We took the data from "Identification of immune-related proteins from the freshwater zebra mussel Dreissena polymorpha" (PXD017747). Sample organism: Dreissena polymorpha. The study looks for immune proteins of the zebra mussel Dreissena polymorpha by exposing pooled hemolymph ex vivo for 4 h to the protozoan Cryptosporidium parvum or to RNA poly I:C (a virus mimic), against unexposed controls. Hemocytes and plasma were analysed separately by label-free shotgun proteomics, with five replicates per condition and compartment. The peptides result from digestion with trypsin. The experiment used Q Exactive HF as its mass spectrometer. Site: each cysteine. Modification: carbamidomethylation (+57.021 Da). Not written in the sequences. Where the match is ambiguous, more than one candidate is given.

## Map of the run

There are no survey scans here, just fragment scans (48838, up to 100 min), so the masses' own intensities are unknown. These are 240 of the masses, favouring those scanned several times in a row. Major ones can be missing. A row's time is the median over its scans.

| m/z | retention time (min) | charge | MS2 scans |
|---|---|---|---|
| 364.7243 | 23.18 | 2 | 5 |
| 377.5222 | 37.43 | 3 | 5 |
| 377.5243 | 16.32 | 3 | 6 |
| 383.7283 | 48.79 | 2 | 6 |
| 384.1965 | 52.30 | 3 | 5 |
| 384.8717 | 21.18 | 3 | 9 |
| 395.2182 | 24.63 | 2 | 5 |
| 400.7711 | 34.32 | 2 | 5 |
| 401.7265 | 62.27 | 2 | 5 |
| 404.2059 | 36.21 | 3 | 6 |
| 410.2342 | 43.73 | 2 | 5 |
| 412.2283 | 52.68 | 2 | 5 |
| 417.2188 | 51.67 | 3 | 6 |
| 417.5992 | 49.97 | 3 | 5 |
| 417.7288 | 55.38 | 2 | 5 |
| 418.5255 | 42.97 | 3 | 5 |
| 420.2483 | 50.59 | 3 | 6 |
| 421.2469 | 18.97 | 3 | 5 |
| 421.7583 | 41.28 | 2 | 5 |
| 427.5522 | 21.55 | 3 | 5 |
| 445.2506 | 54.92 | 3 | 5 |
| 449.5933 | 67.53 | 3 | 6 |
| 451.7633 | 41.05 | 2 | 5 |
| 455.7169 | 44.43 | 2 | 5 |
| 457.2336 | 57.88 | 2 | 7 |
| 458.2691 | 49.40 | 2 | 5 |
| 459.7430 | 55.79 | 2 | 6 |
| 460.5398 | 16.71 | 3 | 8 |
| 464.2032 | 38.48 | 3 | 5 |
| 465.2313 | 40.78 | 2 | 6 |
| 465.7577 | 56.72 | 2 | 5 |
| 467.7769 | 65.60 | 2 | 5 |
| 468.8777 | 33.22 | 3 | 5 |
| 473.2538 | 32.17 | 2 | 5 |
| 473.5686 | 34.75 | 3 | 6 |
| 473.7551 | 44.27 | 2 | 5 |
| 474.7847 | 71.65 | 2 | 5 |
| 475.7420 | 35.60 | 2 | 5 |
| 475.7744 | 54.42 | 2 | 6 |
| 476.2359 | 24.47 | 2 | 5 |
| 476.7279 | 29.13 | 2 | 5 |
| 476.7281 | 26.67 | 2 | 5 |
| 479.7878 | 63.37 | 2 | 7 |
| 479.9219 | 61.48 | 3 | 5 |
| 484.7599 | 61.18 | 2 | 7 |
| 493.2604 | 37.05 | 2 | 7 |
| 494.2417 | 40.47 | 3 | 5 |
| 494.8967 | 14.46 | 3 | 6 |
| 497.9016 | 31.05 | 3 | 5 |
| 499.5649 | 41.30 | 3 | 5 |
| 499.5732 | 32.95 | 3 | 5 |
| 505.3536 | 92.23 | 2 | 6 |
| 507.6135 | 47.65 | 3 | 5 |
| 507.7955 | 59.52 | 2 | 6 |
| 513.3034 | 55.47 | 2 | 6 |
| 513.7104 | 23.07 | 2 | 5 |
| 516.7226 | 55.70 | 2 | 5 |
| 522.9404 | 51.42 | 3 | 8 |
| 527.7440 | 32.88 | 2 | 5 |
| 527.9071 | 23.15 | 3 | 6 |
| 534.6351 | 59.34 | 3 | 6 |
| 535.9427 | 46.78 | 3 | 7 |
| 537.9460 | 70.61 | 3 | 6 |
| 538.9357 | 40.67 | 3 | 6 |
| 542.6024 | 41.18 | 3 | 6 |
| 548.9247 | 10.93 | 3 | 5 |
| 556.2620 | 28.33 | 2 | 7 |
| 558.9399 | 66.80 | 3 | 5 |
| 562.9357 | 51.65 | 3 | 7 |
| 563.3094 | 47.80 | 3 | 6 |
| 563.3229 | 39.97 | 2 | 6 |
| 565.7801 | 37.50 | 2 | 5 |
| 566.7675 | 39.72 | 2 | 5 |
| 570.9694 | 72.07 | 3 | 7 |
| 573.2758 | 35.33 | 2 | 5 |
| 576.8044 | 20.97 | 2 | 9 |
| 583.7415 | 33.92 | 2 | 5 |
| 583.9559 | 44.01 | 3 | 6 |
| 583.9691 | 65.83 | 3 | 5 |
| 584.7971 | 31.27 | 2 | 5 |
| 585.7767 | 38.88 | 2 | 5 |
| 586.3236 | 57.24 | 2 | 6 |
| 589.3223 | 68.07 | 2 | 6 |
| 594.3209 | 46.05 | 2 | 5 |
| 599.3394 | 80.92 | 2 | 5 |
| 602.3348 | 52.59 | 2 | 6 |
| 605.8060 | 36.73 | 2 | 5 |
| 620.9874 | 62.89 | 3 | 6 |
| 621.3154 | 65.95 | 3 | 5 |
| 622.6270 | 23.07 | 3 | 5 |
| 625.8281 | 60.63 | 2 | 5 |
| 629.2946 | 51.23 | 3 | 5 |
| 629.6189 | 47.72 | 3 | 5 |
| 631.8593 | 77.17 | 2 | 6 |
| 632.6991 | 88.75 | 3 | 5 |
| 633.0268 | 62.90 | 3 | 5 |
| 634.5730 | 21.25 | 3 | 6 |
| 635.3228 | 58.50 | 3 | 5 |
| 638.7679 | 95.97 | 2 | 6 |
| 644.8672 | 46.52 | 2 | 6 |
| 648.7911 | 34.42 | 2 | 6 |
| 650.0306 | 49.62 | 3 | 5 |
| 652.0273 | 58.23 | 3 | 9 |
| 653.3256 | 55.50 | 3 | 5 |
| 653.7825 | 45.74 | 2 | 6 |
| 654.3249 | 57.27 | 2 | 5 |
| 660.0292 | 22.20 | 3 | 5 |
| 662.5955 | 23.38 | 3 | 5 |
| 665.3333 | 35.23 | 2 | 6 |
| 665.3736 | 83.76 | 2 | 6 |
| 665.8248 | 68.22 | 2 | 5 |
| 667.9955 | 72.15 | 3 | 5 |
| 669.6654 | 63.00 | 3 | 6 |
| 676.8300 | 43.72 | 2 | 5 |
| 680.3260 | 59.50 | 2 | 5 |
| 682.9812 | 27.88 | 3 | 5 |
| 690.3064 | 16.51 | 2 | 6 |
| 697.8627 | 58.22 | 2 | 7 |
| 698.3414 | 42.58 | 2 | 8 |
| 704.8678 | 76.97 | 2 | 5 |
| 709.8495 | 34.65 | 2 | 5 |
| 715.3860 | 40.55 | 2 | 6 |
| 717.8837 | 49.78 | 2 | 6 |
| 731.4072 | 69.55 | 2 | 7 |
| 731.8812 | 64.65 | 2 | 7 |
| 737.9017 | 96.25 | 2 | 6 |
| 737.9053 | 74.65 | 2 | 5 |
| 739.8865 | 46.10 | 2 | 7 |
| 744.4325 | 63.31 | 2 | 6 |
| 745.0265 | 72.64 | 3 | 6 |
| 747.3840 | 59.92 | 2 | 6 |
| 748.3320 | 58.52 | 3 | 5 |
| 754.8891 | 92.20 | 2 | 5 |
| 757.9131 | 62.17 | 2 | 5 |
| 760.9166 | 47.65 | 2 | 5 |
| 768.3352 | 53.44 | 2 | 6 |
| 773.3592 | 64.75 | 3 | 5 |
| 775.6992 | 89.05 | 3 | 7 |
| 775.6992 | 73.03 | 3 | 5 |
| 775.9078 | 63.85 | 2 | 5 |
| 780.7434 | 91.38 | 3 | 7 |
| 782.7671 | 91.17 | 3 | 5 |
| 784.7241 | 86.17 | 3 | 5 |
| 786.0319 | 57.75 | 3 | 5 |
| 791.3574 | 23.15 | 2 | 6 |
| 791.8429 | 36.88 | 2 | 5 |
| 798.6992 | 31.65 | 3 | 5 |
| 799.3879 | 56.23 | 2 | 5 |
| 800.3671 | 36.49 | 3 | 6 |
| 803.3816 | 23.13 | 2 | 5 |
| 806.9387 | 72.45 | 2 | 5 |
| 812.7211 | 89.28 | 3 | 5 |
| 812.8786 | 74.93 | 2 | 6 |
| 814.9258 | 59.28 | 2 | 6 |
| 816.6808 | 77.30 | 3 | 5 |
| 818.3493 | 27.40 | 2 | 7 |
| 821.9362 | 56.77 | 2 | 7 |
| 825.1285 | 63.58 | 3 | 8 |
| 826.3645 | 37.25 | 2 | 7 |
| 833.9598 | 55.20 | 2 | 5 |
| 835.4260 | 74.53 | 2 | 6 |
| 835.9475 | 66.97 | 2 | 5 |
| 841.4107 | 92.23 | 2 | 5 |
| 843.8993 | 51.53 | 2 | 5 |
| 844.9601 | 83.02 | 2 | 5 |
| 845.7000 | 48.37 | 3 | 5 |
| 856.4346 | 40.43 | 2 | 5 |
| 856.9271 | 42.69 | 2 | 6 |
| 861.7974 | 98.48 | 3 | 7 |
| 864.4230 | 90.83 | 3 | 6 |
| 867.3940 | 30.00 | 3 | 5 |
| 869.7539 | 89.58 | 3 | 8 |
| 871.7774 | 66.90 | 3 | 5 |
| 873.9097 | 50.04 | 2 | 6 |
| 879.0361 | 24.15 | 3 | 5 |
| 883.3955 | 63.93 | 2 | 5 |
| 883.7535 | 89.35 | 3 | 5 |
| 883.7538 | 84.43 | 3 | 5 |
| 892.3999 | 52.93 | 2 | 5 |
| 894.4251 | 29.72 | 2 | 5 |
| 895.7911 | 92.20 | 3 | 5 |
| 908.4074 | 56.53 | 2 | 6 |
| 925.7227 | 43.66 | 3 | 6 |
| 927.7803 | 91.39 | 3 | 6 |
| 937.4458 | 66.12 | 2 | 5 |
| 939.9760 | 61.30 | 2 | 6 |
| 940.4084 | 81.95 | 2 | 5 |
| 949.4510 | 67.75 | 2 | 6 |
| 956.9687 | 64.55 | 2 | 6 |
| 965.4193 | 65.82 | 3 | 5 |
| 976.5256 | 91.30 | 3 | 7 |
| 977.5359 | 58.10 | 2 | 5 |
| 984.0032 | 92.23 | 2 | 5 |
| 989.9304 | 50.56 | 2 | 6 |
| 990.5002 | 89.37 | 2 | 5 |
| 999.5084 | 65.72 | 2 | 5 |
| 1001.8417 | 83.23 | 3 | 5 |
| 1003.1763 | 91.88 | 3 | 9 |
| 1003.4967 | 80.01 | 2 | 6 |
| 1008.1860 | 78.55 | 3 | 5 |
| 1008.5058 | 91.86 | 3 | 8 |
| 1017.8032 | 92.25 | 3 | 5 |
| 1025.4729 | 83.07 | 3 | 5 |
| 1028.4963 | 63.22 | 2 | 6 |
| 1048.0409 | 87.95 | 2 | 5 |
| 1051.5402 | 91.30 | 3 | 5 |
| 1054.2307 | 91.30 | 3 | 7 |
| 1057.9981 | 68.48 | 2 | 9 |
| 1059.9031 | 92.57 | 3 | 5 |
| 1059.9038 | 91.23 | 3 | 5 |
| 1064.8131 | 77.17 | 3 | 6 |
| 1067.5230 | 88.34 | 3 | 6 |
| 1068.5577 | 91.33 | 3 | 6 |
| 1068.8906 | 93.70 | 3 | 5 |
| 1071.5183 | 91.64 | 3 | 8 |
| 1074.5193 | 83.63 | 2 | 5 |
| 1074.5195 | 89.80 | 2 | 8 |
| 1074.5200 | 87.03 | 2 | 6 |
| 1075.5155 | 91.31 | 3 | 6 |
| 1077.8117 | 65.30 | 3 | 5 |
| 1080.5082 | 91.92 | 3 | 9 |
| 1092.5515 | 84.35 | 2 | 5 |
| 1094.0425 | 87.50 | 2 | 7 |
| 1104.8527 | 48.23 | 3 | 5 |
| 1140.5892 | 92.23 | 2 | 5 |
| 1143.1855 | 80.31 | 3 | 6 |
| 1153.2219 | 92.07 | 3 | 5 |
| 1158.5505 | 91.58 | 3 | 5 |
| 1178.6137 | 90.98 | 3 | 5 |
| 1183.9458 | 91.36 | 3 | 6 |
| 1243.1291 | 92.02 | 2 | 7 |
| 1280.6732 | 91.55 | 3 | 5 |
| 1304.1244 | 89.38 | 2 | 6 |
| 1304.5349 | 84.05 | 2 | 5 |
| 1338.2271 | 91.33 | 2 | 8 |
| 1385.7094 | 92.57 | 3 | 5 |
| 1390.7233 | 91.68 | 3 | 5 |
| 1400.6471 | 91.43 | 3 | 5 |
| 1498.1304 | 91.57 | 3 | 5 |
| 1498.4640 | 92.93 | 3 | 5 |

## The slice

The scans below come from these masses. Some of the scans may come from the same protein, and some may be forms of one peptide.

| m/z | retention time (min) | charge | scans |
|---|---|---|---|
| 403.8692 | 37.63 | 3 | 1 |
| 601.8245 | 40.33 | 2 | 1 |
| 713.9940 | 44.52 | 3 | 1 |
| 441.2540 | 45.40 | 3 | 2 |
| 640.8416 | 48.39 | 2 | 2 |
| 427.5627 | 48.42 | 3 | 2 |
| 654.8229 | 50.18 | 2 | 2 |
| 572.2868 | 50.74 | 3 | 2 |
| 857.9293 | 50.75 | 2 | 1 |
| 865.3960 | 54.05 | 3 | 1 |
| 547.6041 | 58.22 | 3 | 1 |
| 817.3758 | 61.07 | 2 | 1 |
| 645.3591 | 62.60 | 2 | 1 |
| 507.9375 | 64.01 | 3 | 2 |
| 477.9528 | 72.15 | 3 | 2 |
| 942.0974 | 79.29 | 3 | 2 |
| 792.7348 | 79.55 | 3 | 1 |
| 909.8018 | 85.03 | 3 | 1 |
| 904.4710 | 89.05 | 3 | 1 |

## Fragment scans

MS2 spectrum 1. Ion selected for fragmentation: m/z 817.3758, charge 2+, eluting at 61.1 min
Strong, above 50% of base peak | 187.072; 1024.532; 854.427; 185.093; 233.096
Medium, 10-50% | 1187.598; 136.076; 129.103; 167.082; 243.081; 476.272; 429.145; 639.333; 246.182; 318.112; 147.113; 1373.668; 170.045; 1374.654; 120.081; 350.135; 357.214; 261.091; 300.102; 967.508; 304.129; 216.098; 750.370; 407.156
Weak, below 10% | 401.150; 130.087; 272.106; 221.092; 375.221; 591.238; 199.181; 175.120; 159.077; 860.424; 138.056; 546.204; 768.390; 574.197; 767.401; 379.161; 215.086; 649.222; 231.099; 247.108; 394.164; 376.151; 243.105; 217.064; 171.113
Interpretation: EMGEYGLSQYTEVK
Confidence: 0.99
Close rivals: n/a
Peak identities: {"y1-H2O": 129.103, "y1-NH3": 130.087, "immonium Y": 136.076, "y1": 147.113, "internal GE-CO": 159.077, "internal GL": 171.113, "internal GE": 187.072, "internal SQ": 216.098, "internal YG": 221.092, "internal TE": 231.099, "a2": 233.096, "b2-H2O": 243.081, "y2": 246.182, "b2": 261.091, "b3-H2O": 300.102, "b3": 318.112, "internal GEY": 350.135, "y3-H2O": 357.214, "y3": 375.221, "internal YTE-H2O": 376.151, "internal SQY": 379.161, "internal YTE": 394.164, "internal GEYG": 407.156, "b4-H2O": 429.145, "y4": 476.272, "y5": 639.333, "b6-H2O": 649.222, "y6-NH3": 750.370, "y6": 767.401, "y7": 854.427, "y8": 967.508, "y9": 1024.532, "y10": 1187.598, "y12": 1373.668}

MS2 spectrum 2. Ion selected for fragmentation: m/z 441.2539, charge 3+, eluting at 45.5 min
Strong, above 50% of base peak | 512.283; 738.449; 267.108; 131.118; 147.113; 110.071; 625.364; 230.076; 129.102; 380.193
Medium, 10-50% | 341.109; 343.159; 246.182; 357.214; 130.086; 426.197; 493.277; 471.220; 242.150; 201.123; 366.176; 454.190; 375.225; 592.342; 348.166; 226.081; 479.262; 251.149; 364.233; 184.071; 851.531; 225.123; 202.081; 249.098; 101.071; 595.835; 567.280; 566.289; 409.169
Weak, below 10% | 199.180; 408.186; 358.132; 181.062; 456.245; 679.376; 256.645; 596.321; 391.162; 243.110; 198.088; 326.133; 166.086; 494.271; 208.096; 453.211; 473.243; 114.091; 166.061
Interpretation: IQNDILIHEVK
Confidence: 0.99
Close rivals: n/a
Peak identities: {"immonium Q": 101.071, "immonium H": 110.071, "y1-H2O": 129.102, "y1-NH3": 130.086, "y1": 147.113, "internal ND-CO": 202.081, "b2-NH3": 225.123, "internal ND": 230.076, "b2": 242.150, "internal QN": 243.110, "y2": 246.182, "internal HE-H2O": 249.098, "internal IH": 251.149, "y4²⁺": 256.645, "internal HE": 267.108, "internal NDI": 343.159, "internal HEV-H2O": 348.166, "y3-H2O": 357.214, "internal LIH": 364.233, "internal HEV": 366.176, "y3": 375.225, "internal IHE": 380.193, "b4-H2O": 453.211, "b4-NH3": 454.190, "internal NDIL": 456.245, "b4": 471.220, "internal IHEV": 479.262, "internal LIHE": 493.277, "y4-H2O": 494.271, "y4": 512.283, "b5-H2O": 566.289, "b5-NH3": 567.280, "y10-H2O²⁺": 595.835, "y10-NH3²⁺": 596.321, "y5": 625.364, "b6-H2O": 679.376, "y6": 738.449, "y7": 851.531}

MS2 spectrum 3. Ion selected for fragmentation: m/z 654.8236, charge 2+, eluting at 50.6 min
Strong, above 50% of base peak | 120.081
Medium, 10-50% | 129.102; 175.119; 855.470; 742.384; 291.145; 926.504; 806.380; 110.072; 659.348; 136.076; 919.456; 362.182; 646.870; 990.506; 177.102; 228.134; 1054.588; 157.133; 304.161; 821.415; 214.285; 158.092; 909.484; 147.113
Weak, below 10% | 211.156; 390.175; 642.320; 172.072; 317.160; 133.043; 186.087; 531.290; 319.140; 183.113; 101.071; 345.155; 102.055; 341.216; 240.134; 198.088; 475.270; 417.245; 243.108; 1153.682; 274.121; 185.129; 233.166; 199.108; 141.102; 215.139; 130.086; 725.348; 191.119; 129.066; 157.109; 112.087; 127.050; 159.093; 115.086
Interpretation: GGGFALM[+15.9949]QNIER
Confidence: 0.99
Close rivals: n/a
Peak identities: {"immonium Q": 101.071, "immonium E": 102.055, "immonium R-NH3": 112.087, "immonium F": 120.081, "y1-H2O": 157.109, "y1-NH3": 158.092, "b3": 172.072, "y1": 175.119, "a4": 291.145, "y2": 304.161, "b4": 319.140, "a5": 362.182, "b5": 390.175, "y3": 417.245, "y4": 531.290, "y5-NH3": 642.320, "y5": 659.348, "y6-CH4SO": 742.384, "y6": 806.380, "y7-CH4SO": 855.470, "y7": 919.456, "y8-CH4SO": 926.504, "y8": 990.506}

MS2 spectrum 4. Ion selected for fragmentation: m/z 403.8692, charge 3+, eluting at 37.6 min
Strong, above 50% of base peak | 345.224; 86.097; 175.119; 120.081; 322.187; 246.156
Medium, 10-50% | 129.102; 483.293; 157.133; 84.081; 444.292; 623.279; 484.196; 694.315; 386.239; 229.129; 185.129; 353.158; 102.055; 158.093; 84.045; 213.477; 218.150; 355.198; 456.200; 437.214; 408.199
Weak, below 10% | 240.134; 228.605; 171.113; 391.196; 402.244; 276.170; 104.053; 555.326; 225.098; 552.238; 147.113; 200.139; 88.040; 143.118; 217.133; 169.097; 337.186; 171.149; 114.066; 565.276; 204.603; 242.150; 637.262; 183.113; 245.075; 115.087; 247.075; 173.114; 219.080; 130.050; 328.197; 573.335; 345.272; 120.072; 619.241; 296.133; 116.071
Interpretation: FKDMDEVVAR
Confidence: 0.99
Close rivals: n/a
Peak identities: {"immonium E-H2O": 84.045, "immonium K-NH3": 84.081, "immonium D": 88.040, "immonium E": 102.055, "immonium M": 104.053, "immonium F": 120.081, "y1-NH3": 158.093, "y3²⁺": 173.114, "y1": 175.119, "y2-NH3": 229.129, "y2": 246.156, "b2": 276.170, "y3-NH3": 328.197, "y3": 345.224, "b3": 391.196, "y4": 444.292, "y5-H2O": 555.326, "y5": 573.335, "b5": 637.262}
Probable second peptide in the scan: SHAGMPFPPAAK (3+, m/z 404.21): y1 147.113, y2 218.150, b2 225.098, b3 296.133, b4 353.158, y4 386.239, y5 483.293, b5 484.196

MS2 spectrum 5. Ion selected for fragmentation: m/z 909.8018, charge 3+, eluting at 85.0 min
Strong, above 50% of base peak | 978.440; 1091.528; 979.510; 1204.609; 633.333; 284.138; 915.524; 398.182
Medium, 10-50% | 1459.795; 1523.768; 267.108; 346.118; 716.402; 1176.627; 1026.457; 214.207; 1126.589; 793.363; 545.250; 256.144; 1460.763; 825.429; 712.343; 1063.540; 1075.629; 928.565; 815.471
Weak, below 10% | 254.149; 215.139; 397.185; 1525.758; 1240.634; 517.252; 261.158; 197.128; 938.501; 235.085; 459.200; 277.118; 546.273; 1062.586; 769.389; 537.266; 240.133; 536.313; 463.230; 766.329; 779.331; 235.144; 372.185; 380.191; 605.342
Interpretation: HEPVGICGQIIPWNFPINM[+15.9949]FTLK
Confidence: 0.99
Close rivals: n/a
Peak identities: {"internal PV": 197.128, "internal TL": 215.139, "internal PVG": 254.149, "internal PW-CO": 256.144, "b2": 267.108, "internal PW": 284.138, "internal CGQ": 346.118, "b7²⁺": 397.185, "internal PWN": 398.182, "internal ICGQ": 459.200, "b4": 463.230, "b10-H2O²⁺": 537.266, "internal PWNF": 545.250, "b10²⁺": 546.273, "a6": 605.342, "b6": 633.333, "y6": 769.389, "b7": 793.363, "y8-CH4SO": 915.524, "b9": 978.440, "b10": 1091.528, "y9": 1126.589, "b11": 1204.609, "y10": 1240.634, "y12": 1523.768}

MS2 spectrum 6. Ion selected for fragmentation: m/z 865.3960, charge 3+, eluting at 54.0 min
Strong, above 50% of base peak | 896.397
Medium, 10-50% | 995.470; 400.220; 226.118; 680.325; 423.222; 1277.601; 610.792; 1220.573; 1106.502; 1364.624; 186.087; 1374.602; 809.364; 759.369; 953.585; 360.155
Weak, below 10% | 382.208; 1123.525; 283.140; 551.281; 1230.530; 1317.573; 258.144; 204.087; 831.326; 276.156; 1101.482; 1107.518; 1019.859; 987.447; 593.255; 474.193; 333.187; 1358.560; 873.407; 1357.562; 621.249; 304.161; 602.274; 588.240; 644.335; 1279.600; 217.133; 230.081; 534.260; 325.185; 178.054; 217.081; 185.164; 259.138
Interpretation: KVGDPFDNNNESGPQVSEEQFEK
Confidence: 0.99
Close rivals: n/a
Peak identities: {"internal ES": 217.081, "internal PQ": 226.118, "y2-H2O": 258.144, "y2": 276.156, "internal GPQ": 283.140, "internal PQV": 325.185, "internal DPF": 360.155, "b4-H2O": 382.208, "b4": 400.220, "y3": 423.222, "y4-NH3": 534.260, "y4": 551.281, "internal PFDNN": 588.240, "y10-NH3²⁺": 602.274, "y10²⁺": 610.792, "b6": 644.335, "y5": 680.325, "b7": 759.369, "y6": 809.364, "b8": 873.407, "y7": 896.397, "b9": 987.447, "y8": 995.470, "b10": 1101.482, "y9-NH3": 1106.502, "y9": 1123.525, "y10": 1220.573, "b11": 1230.530, "y11": 1277.601, "b12": 1317.573, "b13-NH3": 1357.562, "b13-NH3 M+1": 1358.560, "y12": 1364.624, "b13": 1374.602}

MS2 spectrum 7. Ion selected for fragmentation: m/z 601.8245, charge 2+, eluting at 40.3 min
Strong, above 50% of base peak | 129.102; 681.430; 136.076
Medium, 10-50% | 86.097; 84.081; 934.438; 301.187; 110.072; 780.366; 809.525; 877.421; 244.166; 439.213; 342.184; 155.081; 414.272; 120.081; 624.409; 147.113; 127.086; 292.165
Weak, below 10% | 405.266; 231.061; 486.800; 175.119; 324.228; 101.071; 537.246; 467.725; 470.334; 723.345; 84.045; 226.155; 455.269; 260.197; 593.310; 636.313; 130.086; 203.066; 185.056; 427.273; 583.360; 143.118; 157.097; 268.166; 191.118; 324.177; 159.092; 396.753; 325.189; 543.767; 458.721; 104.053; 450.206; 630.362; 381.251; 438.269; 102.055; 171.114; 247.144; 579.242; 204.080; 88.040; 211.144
Interpretation: DDYKGPILGPK
Confidence: 0.99
Close rivals: n/a
Peak identities: {"immonium K-NH3": 84.081, "immonium L/I": 86.097, "a1": 88.040, "internal GP-CO": 127.086, "y1-H2O": 129.102, "y1-NH3": 130.086, "immonium Y": 136.076, "internal LG-CO": 143.118, "y1": 147.113, "internal GP": 155.081, "internal LG": 171.114, "a2": 203.066, "internal PI": 211.144, "y2-H2O": 226.155, "b2": 231.061, "y2": 244.166, "internal GPI": 268.166, "internal YK": 292.165, "y3": 301.187, "internal PIL": 324.228, "internal GPIL": 381.251, "y8-NH3²⁺": 396.753, "y8²⁺": 405.266, "y4": 414.272, "y9²⁺": 486.800, "b5": 579.242, "precursor-NH3²⁺": 593.310, "y6": 624.409, "y7": 681.430, "y8": 809.525}
Probable second peptide in the scan: VGIGPGSVCTTR (2+, m/z 602.31): b2 157.097, y1 175.119, y4 537.246, y5 636.313, y6 723.345, y7 780.366, y8 877.421, y9 934.438

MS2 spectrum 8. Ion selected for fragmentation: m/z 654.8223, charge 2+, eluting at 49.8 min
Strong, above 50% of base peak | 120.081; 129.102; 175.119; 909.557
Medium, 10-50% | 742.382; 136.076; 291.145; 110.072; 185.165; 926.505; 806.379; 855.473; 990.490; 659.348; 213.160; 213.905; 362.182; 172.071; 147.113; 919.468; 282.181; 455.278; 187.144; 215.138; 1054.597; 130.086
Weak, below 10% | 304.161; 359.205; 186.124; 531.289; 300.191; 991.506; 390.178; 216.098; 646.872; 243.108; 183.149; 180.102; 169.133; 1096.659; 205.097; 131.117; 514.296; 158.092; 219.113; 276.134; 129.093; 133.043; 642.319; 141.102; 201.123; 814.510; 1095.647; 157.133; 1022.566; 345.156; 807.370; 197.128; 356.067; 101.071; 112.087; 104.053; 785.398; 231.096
The same precursor as scan 3. Recurring here: scan 3's b5, y1, y2, y4, y5, y6, y7 and y8.
Interpretation: GGGFALM[+15.9949]QNIER
Confidence: 0.99
Close rivals: n/a
Peak identities: {"immonium Q": 101.071, "immonium M": 104.053, "immonium R-NH3": 112.087, "immonium F": 120.081, "y1-NH3": 158.092, "b3": 172.071, "y1": 175.119, "internal GFA": 276.134, "y2": 304.161, "a5": 362.182, "b5": 390.178, "y4": 531.289, "y5-NH3": 642.319, "y5": 659.348, "y6-CH4SO": 742.382, "y6": 806.379, "y7-CH4SO": 855.473, "y7": 919.468, "y8-CH4SO": 926.505, "y8": 990.490}

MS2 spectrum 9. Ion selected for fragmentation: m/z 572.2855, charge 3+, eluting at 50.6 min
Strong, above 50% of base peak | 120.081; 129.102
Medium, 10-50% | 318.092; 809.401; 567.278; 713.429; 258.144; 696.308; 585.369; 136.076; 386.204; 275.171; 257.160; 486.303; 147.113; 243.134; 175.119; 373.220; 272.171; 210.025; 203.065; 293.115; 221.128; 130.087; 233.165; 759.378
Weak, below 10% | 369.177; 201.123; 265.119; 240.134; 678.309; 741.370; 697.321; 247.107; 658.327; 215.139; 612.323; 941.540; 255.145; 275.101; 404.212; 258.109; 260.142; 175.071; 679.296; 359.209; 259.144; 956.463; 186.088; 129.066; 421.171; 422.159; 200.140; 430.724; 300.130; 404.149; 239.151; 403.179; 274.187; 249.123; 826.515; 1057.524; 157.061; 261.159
Interpretation: MKVNGQTFLEYEQK
Confidence: 0.99
Close rivals: n/a
Peak identities: {"immonium F": 120.081, "y1-H2O": 129.102, "y1-NH3": 130.087, "immonium Y": 136.076, "y1": 147.113, "internal GQ": 186.088, "internal LE-CO": 215.139, "internal TF-CO": 221.128, "internal FL-CO": 233.165, "internal LE": 243.134, "internal TF": 249.123, "y2-H2O": 257.160, "internal EQ": 258.109, "y2-NH3": 258.144, "b2": 260.142, "internal FL": 261.159, "y2": 275.171, "internal NGQ": 300.130, "b3": 359.209, "y3-H2O": 386.204, "y3": 404.212, "internal YEQ": 421.171, "y4": 567.278, "b6": 658.327, "y5-H2O": 678.309, "y5-NH3": 679.296, "y5": 696.308, "b7-H2O": 741.370, "b7": 759.378, "y6": 809.401, "y7": 956.463, "y8": 1057.524}

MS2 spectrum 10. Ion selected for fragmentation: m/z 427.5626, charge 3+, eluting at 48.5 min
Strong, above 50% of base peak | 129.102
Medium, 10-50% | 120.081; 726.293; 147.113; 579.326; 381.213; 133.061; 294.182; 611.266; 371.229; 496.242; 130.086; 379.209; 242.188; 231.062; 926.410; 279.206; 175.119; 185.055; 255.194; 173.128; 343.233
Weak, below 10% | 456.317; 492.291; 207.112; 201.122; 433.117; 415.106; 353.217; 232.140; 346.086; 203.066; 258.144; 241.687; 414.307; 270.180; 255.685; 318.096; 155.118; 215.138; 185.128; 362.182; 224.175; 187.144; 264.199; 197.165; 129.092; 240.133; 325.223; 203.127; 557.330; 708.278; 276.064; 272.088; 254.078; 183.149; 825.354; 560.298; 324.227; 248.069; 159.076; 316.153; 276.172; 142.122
Interpretation: IKITVDDDSFK
Confidence: 0.99
Close rivals: n/a
Peak identities: {"immonium F": 120.081, "y1-H2O": 129.102, "y1-NH3": 130.086, "y1": 147.113, "b2-H2O": 224.175, "b2": 242.188, "y2-H2O": 276.172, "y2": 294.182, "internal TVD": 316.153, "internal DDS": 318.096, "internal KIT-H2O": 325.223, "internal KIT": 343.233, "internal DDD": 346.086, "y3": 381.213, "internal DDDS": 433.117, "b4": 456.317, "y4": 496.242, "y5": 611.266, "y6-H2O": 708.278, "y6": 726.293, "y7": 825.354, "y8": 926.410}

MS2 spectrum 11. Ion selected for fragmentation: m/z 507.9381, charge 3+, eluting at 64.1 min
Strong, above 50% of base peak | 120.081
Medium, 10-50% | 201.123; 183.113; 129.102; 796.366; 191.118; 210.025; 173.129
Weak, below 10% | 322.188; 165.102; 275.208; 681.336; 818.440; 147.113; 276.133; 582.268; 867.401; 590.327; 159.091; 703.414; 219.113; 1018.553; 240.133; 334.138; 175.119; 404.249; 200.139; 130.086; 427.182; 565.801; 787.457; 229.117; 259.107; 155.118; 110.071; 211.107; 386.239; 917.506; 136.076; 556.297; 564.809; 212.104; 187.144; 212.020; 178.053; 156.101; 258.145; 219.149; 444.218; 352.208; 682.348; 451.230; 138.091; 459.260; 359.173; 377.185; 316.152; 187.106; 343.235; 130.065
Interpretation: EVFQTVDLWEKK
Confidence: 0.99
Close rivals: n/a
Peak identities: {"immonium F": 120.081, "y1-H2O": 129.102, "y1-NH3": 130.086, "y1": 147.113, "immonium W": 159.091, "a2": 201.123, "b2-H2O": 211.107, "b2": 229.117, "internal EK-H2O": 240.133, "internal EK": 258.145, "y2": 275.208, "internal FQ": 276.133, "internal TVD": 316.152, "y5²⁺": 352.208, "y3-H2O": 386.239, "y3": 404.249, "y7²⁺": 459.260, "y9-H2O²⁺": 564.809, "y4": 590.327, "y5": 703.414, "y6": 818.440, "y7": 917.506, "y8": 1018.553}

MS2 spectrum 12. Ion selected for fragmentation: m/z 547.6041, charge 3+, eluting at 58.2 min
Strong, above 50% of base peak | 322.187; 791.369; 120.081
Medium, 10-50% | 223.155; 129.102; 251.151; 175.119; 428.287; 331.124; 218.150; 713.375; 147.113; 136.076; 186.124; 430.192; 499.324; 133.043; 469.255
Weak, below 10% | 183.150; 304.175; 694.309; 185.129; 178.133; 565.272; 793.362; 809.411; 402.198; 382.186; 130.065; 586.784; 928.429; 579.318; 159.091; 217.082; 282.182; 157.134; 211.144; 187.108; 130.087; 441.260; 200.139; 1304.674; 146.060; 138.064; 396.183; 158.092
Interpretation: HLAFPFHPEQDFR
Confidence: 0.99
Close rivals: n/a
Peak identities: {"immonium F": 120.081, "internal LA-CO": 157.134, "y1-NH3": 158.092, "y1": 175.119, "internal LA": 185.129, "a2": 223.155, "b2": 251.151, "b3-H2O": 304.175, "b3": 322.187, "internal PFH": 382.186, "y6²⁺": 396.183, "a4": 441.260, "b4": 469.255, "y4": 565.272, "y9²⁺": 586.784, "y5": 694.309, "b6": 713.375, "y6": 791.369, "y7": 928.429}

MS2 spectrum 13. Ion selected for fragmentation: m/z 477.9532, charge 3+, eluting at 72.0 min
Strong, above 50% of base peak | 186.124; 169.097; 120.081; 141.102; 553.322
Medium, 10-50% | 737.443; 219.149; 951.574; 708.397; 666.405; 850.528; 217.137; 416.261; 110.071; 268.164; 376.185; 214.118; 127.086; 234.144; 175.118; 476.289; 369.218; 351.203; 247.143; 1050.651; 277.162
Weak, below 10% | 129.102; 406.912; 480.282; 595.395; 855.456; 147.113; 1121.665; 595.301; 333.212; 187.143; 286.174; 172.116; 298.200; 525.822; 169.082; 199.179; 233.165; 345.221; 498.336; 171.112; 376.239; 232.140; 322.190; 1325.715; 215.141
Interpretation: NVPAVTLAIHALGR
Confidence: 0.99
Close rivals: n/a
Peak identities: {"immonium H": 110.071, "internal PA-CO": 141.102, "internal PA": 169.097, "internal AV": 171.112, "y1": 175.118, "a2": 186.124, "internal TL-CO": 187.143, "b2": 214.118, "internal TL": 215.141, "y2": 232.140, "internal VPA": 268.164, "y5²⁺": 277.162, "internal TLA": 286.174, "y3": 345.221, "y7²⁺": 369.218, "y12³⁺": 406.912, "y4": 416.261, "y9²⁺": 476.289, "y10²⁺": 525.822, "y5": 553.322, "y6": 666.405, "y7": 737.443, "y8": 850.528, "y9": 951.574, "y10": 1050.651, "y11": 1121.665}

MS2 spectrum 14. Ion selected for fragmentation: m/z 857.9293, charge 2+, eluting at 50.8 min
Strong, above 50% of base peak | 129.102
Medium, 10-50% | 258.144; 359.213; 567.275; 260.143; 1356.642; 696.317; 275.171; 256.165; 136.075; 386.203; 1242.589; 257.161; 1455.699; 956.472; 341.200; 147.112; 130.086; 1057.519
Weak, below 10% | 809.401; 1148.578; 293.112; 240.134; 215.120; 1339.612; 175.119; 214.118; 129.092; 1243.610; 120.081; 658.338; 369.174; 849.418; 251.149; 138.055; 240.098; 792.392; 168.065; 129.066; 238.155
Same neutral mass as scan 9, in a different charge state and at about the same time. Recurring here: scan 9's b6, y1, y2, y4, y5, y6, y7 and y8.
Interpretation: MKVNGQTFLEYEQK
Confidence: 0.99
Close rivals: n/a
Peak identities: {"immonium F": 120.081, "y1-H2O": 129.102, "y1-NH3": 130.086, "immonium Y": 136.075, "y1": 147.112, "internal VN": 214.118, "y2-H2O": 257.161, "y2-NH3": 258.144, "b2": 260.143, "y2": 275.171, "internal EY": 293.112, "b3-H2O": 341.200, "b3": 359.213, "y3-H2O": 386.203, "y4": 567.275, "b6": 658.338, "y5": 696.317, "y13²⁺": 792.392, "y6": 809.401, "precursor-NH3²⁺": 849.418, "y7": 956.472, "y8": 1057.519, "b10": 1148.578, "y10": 1242.589, "y11-NH3": 1339.612, "y11": 1356.642, "y12": 1455.699}

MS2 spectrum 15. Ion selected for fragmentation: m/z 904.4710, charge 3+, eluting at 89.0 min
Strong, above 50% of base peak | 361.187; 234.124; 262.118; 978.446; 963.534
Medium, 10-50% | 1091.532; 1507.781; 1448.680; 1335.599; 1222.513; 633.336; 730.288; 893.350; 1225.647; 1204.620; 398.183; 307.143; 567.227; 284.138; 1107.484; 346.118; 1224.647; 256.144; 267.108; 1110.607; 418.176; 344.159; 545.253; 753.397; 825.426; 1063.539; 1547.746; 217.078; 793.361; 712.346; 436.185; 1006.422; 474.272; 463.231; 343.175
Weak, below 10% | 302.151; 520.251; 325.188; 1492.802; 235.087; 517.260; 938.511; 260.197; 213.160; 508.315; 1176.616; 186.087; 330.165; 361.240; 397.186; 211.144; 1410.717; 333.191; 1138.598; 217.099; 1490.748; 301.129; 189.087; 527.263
Against scan 5, this peptide measures about 15.99 Da lighter. The peaks in common include that scan's b2, b4, b6, b7, b7²⁺, b9, b10 and b11. Moved by the same mass: scan 5's y6 to 753.397, y9 to 1110.607, y10 to 1224.647, y12 to 1507.781.
Interpretation: HEPVGICGQIIPWNFPINMFTLK
Confidence: 0.99
Close rivals: n/a
Peak identities: {"y2": 260.197, "b2": 267.108, "internal PIN": 325.188, "internal CGQ": 346.118, "y3": 361.240, "b7²⁺": 397.186, "internal PWN": 398.183, "b4": 463.231, "y4": 508.315, "b5": 520.251, "internal PVGIC": 527.263, "internal PWNF": 545.253, "b6": 633.336, "y6": 753.397, "b7": 793.361, "y8": 963.534, "b9": 978.446, "a10": 1063.539, "b10": 1091.532, "y9": 1110.607, "a11": 1176.616, "b11": 1204.620, "y10": 1224.647, "y11": 1410.717, "y12-NH3": 1490.748, "y12": 1507.781}
Probable second peptide in the scan: NFVLLDTLYYMECK (2+, m/z 904.93): b2 262.118, y2 307.143, b3 361.187, y3 436.185, b4 474.272, y4 567.227, y5 730.288, y6 893.350, y8 1107.484, y9 1222.513, y10 1335.599, y11 1448.680, y12 1547.746

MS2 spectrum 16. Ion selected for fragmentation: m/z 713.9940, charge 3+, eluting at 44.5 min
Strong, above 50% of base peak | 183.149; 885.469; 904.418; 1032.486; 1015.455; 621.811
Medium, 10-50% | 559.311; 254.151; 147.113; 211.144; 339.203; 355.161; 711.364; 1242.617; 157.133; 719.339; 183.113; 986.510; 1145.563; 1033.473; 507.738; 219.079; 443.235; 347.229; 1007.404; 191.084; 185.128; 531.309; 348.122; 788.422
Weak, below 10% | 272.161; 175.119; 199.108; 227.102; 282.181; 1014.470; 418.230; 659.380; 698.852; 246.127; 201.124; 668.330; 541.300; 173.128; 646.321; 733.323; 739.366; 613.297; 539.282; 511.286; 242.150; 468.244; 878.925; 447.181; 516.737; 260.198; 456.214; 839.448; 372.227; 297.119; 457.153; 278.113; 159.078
Interpretation: M[+15.9949]AEKQECNFTPEQLAEAK
Confidence: 0.99
Close rivals: n/a
Peak identities: {"y1": 147.113, "a2": 191.084, "y2-NH3": 201.124, "b2": 219.079, "b3": 348.122, "internal PEQ": 355.161, "y4": 418.230, "y8²⁺": 443.235, "b7²⁺": 447.181, "internal PEQL": 468.244, "y5": 531.309, "internal PEQLA": 539.282, "y6": 659.380, "internal PEQLAE": 668.330, "b6": 733.323, "y7": 788.422, "y8": 885.469, "y9": 986.510, "b8": 1007.404}

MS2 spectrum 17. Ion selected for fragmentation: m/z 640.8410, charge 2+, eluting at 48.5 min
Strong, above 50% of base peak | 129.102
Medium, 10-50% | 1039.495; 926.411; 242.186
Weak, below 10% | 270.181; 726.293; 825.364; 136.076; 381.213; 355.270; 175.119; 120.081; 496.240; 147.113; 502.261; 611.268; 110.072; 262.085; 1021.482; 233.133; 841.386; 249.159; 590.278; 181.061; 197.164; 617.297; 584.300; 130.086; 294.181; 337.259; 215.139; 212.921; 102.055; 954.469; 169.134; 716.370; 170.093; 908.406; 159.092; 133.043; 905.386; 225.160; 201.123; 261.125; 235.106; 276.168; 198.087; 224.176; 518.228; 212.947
Same neutral mass as scan 10, in a different charge state and at about the same time. The peaks in common include that scan's y1, y2, y3, y4, y5, y6, y7 and y8.
Interpretation: IKITVDDDSFK
Confidence: 0.99
Close rivals: n/a
Peak identities: {"immonium F": 120.081, "y1-H2O": 129.102, "y1-NH3": 130.086, "y1": 147.113, "internal TV": 201.123, "internal IT": 215.139, "b2-H2O": 224.176, "b2-NH3": 225.160, "internal SF": 235.106, "b2": 242.186, "y2": 294.181, "b3-H2O": 337.259, "b3": 355.270, "y3": 381.213, "y4": 496.240, "y10²⁺": 584.300, "y5": 611.268, "y6": 726.293, "y7": 825.364, "y8-H2O": 908.406, "y8": 926.411, "y9-H2O": 1021.482, "y9": 1039.495}

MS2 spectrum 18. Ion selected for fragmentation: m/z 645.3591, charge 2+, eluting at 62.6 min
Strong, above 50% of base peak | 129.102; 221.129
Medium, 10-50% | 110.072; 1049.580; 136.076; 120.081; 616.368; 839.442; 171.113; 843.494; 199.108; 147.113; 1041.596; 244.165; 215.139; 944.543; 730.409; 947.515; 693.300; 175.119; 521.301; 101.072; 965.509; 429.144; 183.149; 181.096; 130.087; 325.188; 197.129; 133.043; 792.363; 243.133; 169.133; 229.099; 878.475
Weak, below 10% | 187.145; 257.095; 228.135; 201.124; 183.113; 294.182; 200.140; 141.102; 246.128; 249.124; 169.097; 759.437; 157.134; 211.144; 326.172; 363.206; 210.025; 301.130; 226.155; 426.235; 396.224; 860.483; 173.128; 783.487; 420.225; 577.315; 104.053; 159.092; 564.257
Interpretation: TFPTINPTTGLK
Confidence: 0.99
Close rivals: n/a
Peak identities: {"immonium F": 120.081, "y1-H2O": 129.102, "y1-NH3": 130.087, "y1": 147.113, "a2": 221.129, "b2": 249.124, "internal INP": 325.188, "internal PTIN": 426.235, "y10²⁺": 521.301, "y6": 616.368, "y7": 730.409, "y8": 843.494, "y9": 944.543, "y10": 1041.596}

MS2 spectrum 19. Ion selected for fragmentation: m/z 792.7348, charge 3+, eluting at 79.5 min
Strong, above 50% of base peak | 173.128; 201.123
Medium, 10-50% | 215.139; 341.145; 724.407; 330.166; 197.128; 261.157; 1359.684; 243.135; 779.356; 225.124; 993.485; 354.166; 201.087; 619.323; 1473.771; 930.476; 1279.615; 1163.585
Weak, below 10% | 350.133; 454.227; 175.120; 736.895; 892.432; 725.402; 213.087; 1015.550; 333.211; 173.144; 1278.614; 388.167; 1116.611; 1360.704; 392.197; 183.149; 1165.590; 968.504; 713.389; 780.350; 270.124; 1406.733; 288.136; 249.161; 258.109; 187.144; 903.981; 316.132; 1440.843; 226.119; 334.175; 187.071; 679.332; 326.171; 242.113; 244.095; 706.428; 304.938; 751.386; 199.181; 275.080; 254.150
Interpretation: SLEWPDQIKDGITLCNLMNK at M+1
Confidence: 0.99
Close rivals: n/a
Peak identities: {"a2": 173.128, "internal IT-CO": 187.144, "internal IT-H2O": 197.128, "b2": 201.123, "internal PD": 213.087, "internal IT": 215.139, "internal LE-H2O": 225.124, "internal LE": 243.135, "internal DQ": 244.095, "y2": 261.157, "internal CN": 275.080, "internal EW-CO": 288.136, "internal EW": 316.132, "b3": 330.166, "internal PDQ": 341.145, "internal LCN": 388.167, "y3": 392.197, "internal PDQI": 454.227, "y5": 619.323, "y13-H2O²⁺": 751.386, "y6": 779.356, "y7": 892.432, "y16²⁺": 930.476, "y8": 993.485, "y10": 1163.585, "y11": 1278.614, "y11 M+1": 1279.615, "y12": 1406.733}

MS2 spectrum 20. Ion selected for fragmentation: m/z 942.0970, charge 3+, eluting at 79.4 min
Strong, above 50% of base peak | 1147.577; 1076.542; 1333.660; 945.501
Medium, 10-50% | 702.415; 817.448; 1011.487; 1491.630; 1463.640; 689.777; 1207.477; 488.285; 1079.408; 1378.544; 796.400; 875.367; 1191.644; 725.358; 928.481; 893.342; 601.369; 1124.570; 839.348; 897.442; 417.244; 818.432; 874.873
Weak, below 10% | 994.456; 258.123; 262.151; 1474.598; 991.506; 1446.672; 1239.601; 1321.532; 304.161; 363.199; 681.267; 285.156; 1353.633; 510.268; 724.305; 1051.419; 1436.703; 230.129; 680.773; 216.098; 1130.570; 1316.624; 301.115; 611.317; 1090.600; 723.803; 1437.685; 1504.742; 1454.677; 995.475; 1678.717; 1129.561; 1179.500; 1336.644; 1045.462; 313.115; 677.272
Interpretation: ANDTNYGLAAACFTNDLNTANTFTSR at M+1
Confidence: 0.95
Close rivals: n/a
Peak identities: {"y2": 262.151, "b3": 301.115, "y3": 363.199, "y4": 510.268, "y5": 611.317, "y6": 725.358, "y7": 796.400, "y8": 897.442, "y9-NH3": 994.456, "y9": 1011.487, "b11-NH3": 1045.462, "y10": 1124.570, "y11": 1239.601, "y12": 1353.633, "y13": 1454.677}

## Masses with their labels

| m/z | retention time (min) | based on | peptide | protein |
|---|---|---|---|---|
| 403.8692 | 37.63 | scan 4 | FKDMDEVVAR | Aldehyde dehydrogenase (A0A9D4GH85) |
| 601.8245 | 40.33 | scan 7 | DDYKGPILGPK | Calponin-homology (CH) domain-containing protein (A0A9D4HZ24) |
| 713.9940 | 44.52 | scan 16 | M[+15.9949]AEKQECNFTPEQLAEAK | Calponin-homology (CH) domain-containing protein (A0A9D4HZ24) |
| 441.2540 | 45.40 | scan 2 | IQNDILIHEVK | Galectin (A0A9D4KST6) |
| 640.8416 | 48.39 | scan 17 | IKITVDDDSFK | Galectin (A0A9D4KST6) |
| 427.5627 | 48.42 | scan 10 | IKITVDDDSFK | Galectin (A0A9D4KST6) |
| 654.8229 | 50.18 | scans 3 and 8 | GGGFALM[+15.9949]QNIER | Calponin-homology (CH) domain-containing protein (A0A9D4HZ24) |
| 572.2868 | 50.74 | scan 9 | MKVNGQTFLEYEQK | Galectin (A0A9D4KST6) |
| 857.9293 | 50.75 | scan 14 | MKVNGQTFLEYEQK | Galectin (A0A9D4KST6) |
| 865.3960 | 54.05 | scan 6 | KVGDPFDNNNESGPQVSEEQFEK | Aldehyde dehydrogenase (A0A9D4GH85) |
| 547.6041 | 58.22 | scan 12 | HLAFPFHPEQDFR | a variant or close relative of Galectin (A0A9D4KST6) |
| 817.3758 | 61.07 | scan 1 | EMGEYGLSQYTEVK | Aldehyde dehydrogenase (A0A9D4GH85) |
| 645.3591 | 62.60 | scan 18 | TFPTINPTTGLK | Aldehyde dehydrogenase (A0A9D4GH85) |
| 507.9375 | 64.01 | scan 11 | EVFQTVDLWEKK | Calponin-homology (CH) domain-containing protein (A0A9D4HZ24) |
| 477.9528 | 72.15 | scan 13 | NVPAVTLAIHALGR | Calponin-homology (CH) domain-containing protein (A0A9D4HZ24) |
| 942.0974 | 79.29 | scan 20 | ANDTNYGLAAACFTNDLNTANTFTSR at M+1 | Aldehyde dehydrogenase (A0A9D4GH85) |
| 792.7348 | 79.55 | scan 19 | SLEWPDQIKDGITLCNLMNK at M+1 | Calponin-homology (CH) domain-containing protein (A0A9D4HZ24) |
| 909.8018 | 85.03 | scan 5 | HEPVGICGQIIPWNFPINM[+15.9949]FTLK | Aldehyde dehydrogenase (A0A9D4GH85) |
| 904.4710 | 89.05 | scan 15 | HEPVGICGQIIPWNFPINMFTLK | Aldehyde dehydrogenase (A0A9D4GH85) |

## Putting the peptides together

- Scans 1, 4, 5, 6, 15, 18 and 20: 6 peptides of Aldehyde dehydrogenase (DPMN_143499, A0A9D4GH85). These scans cover residues 32-43, 152-174, 326-348, 406-441 and 472-485 of its 495 residues.
- Scans 2, 9, 10, 12, 14 and 17: 4 peptides of Galectin (DPMN_087444, A0A9D4KST6) or of its close relatives.
- Scans 3, 7, 8, 11, 13, 16 and 19: 6 peptides of Calponin-homology (CH) domain-containing protein (DPMN_044802, A0A9D4HZ24). These scans cover residues 31-50, 63-74, 88-113 and 119-147 of its 174 residues.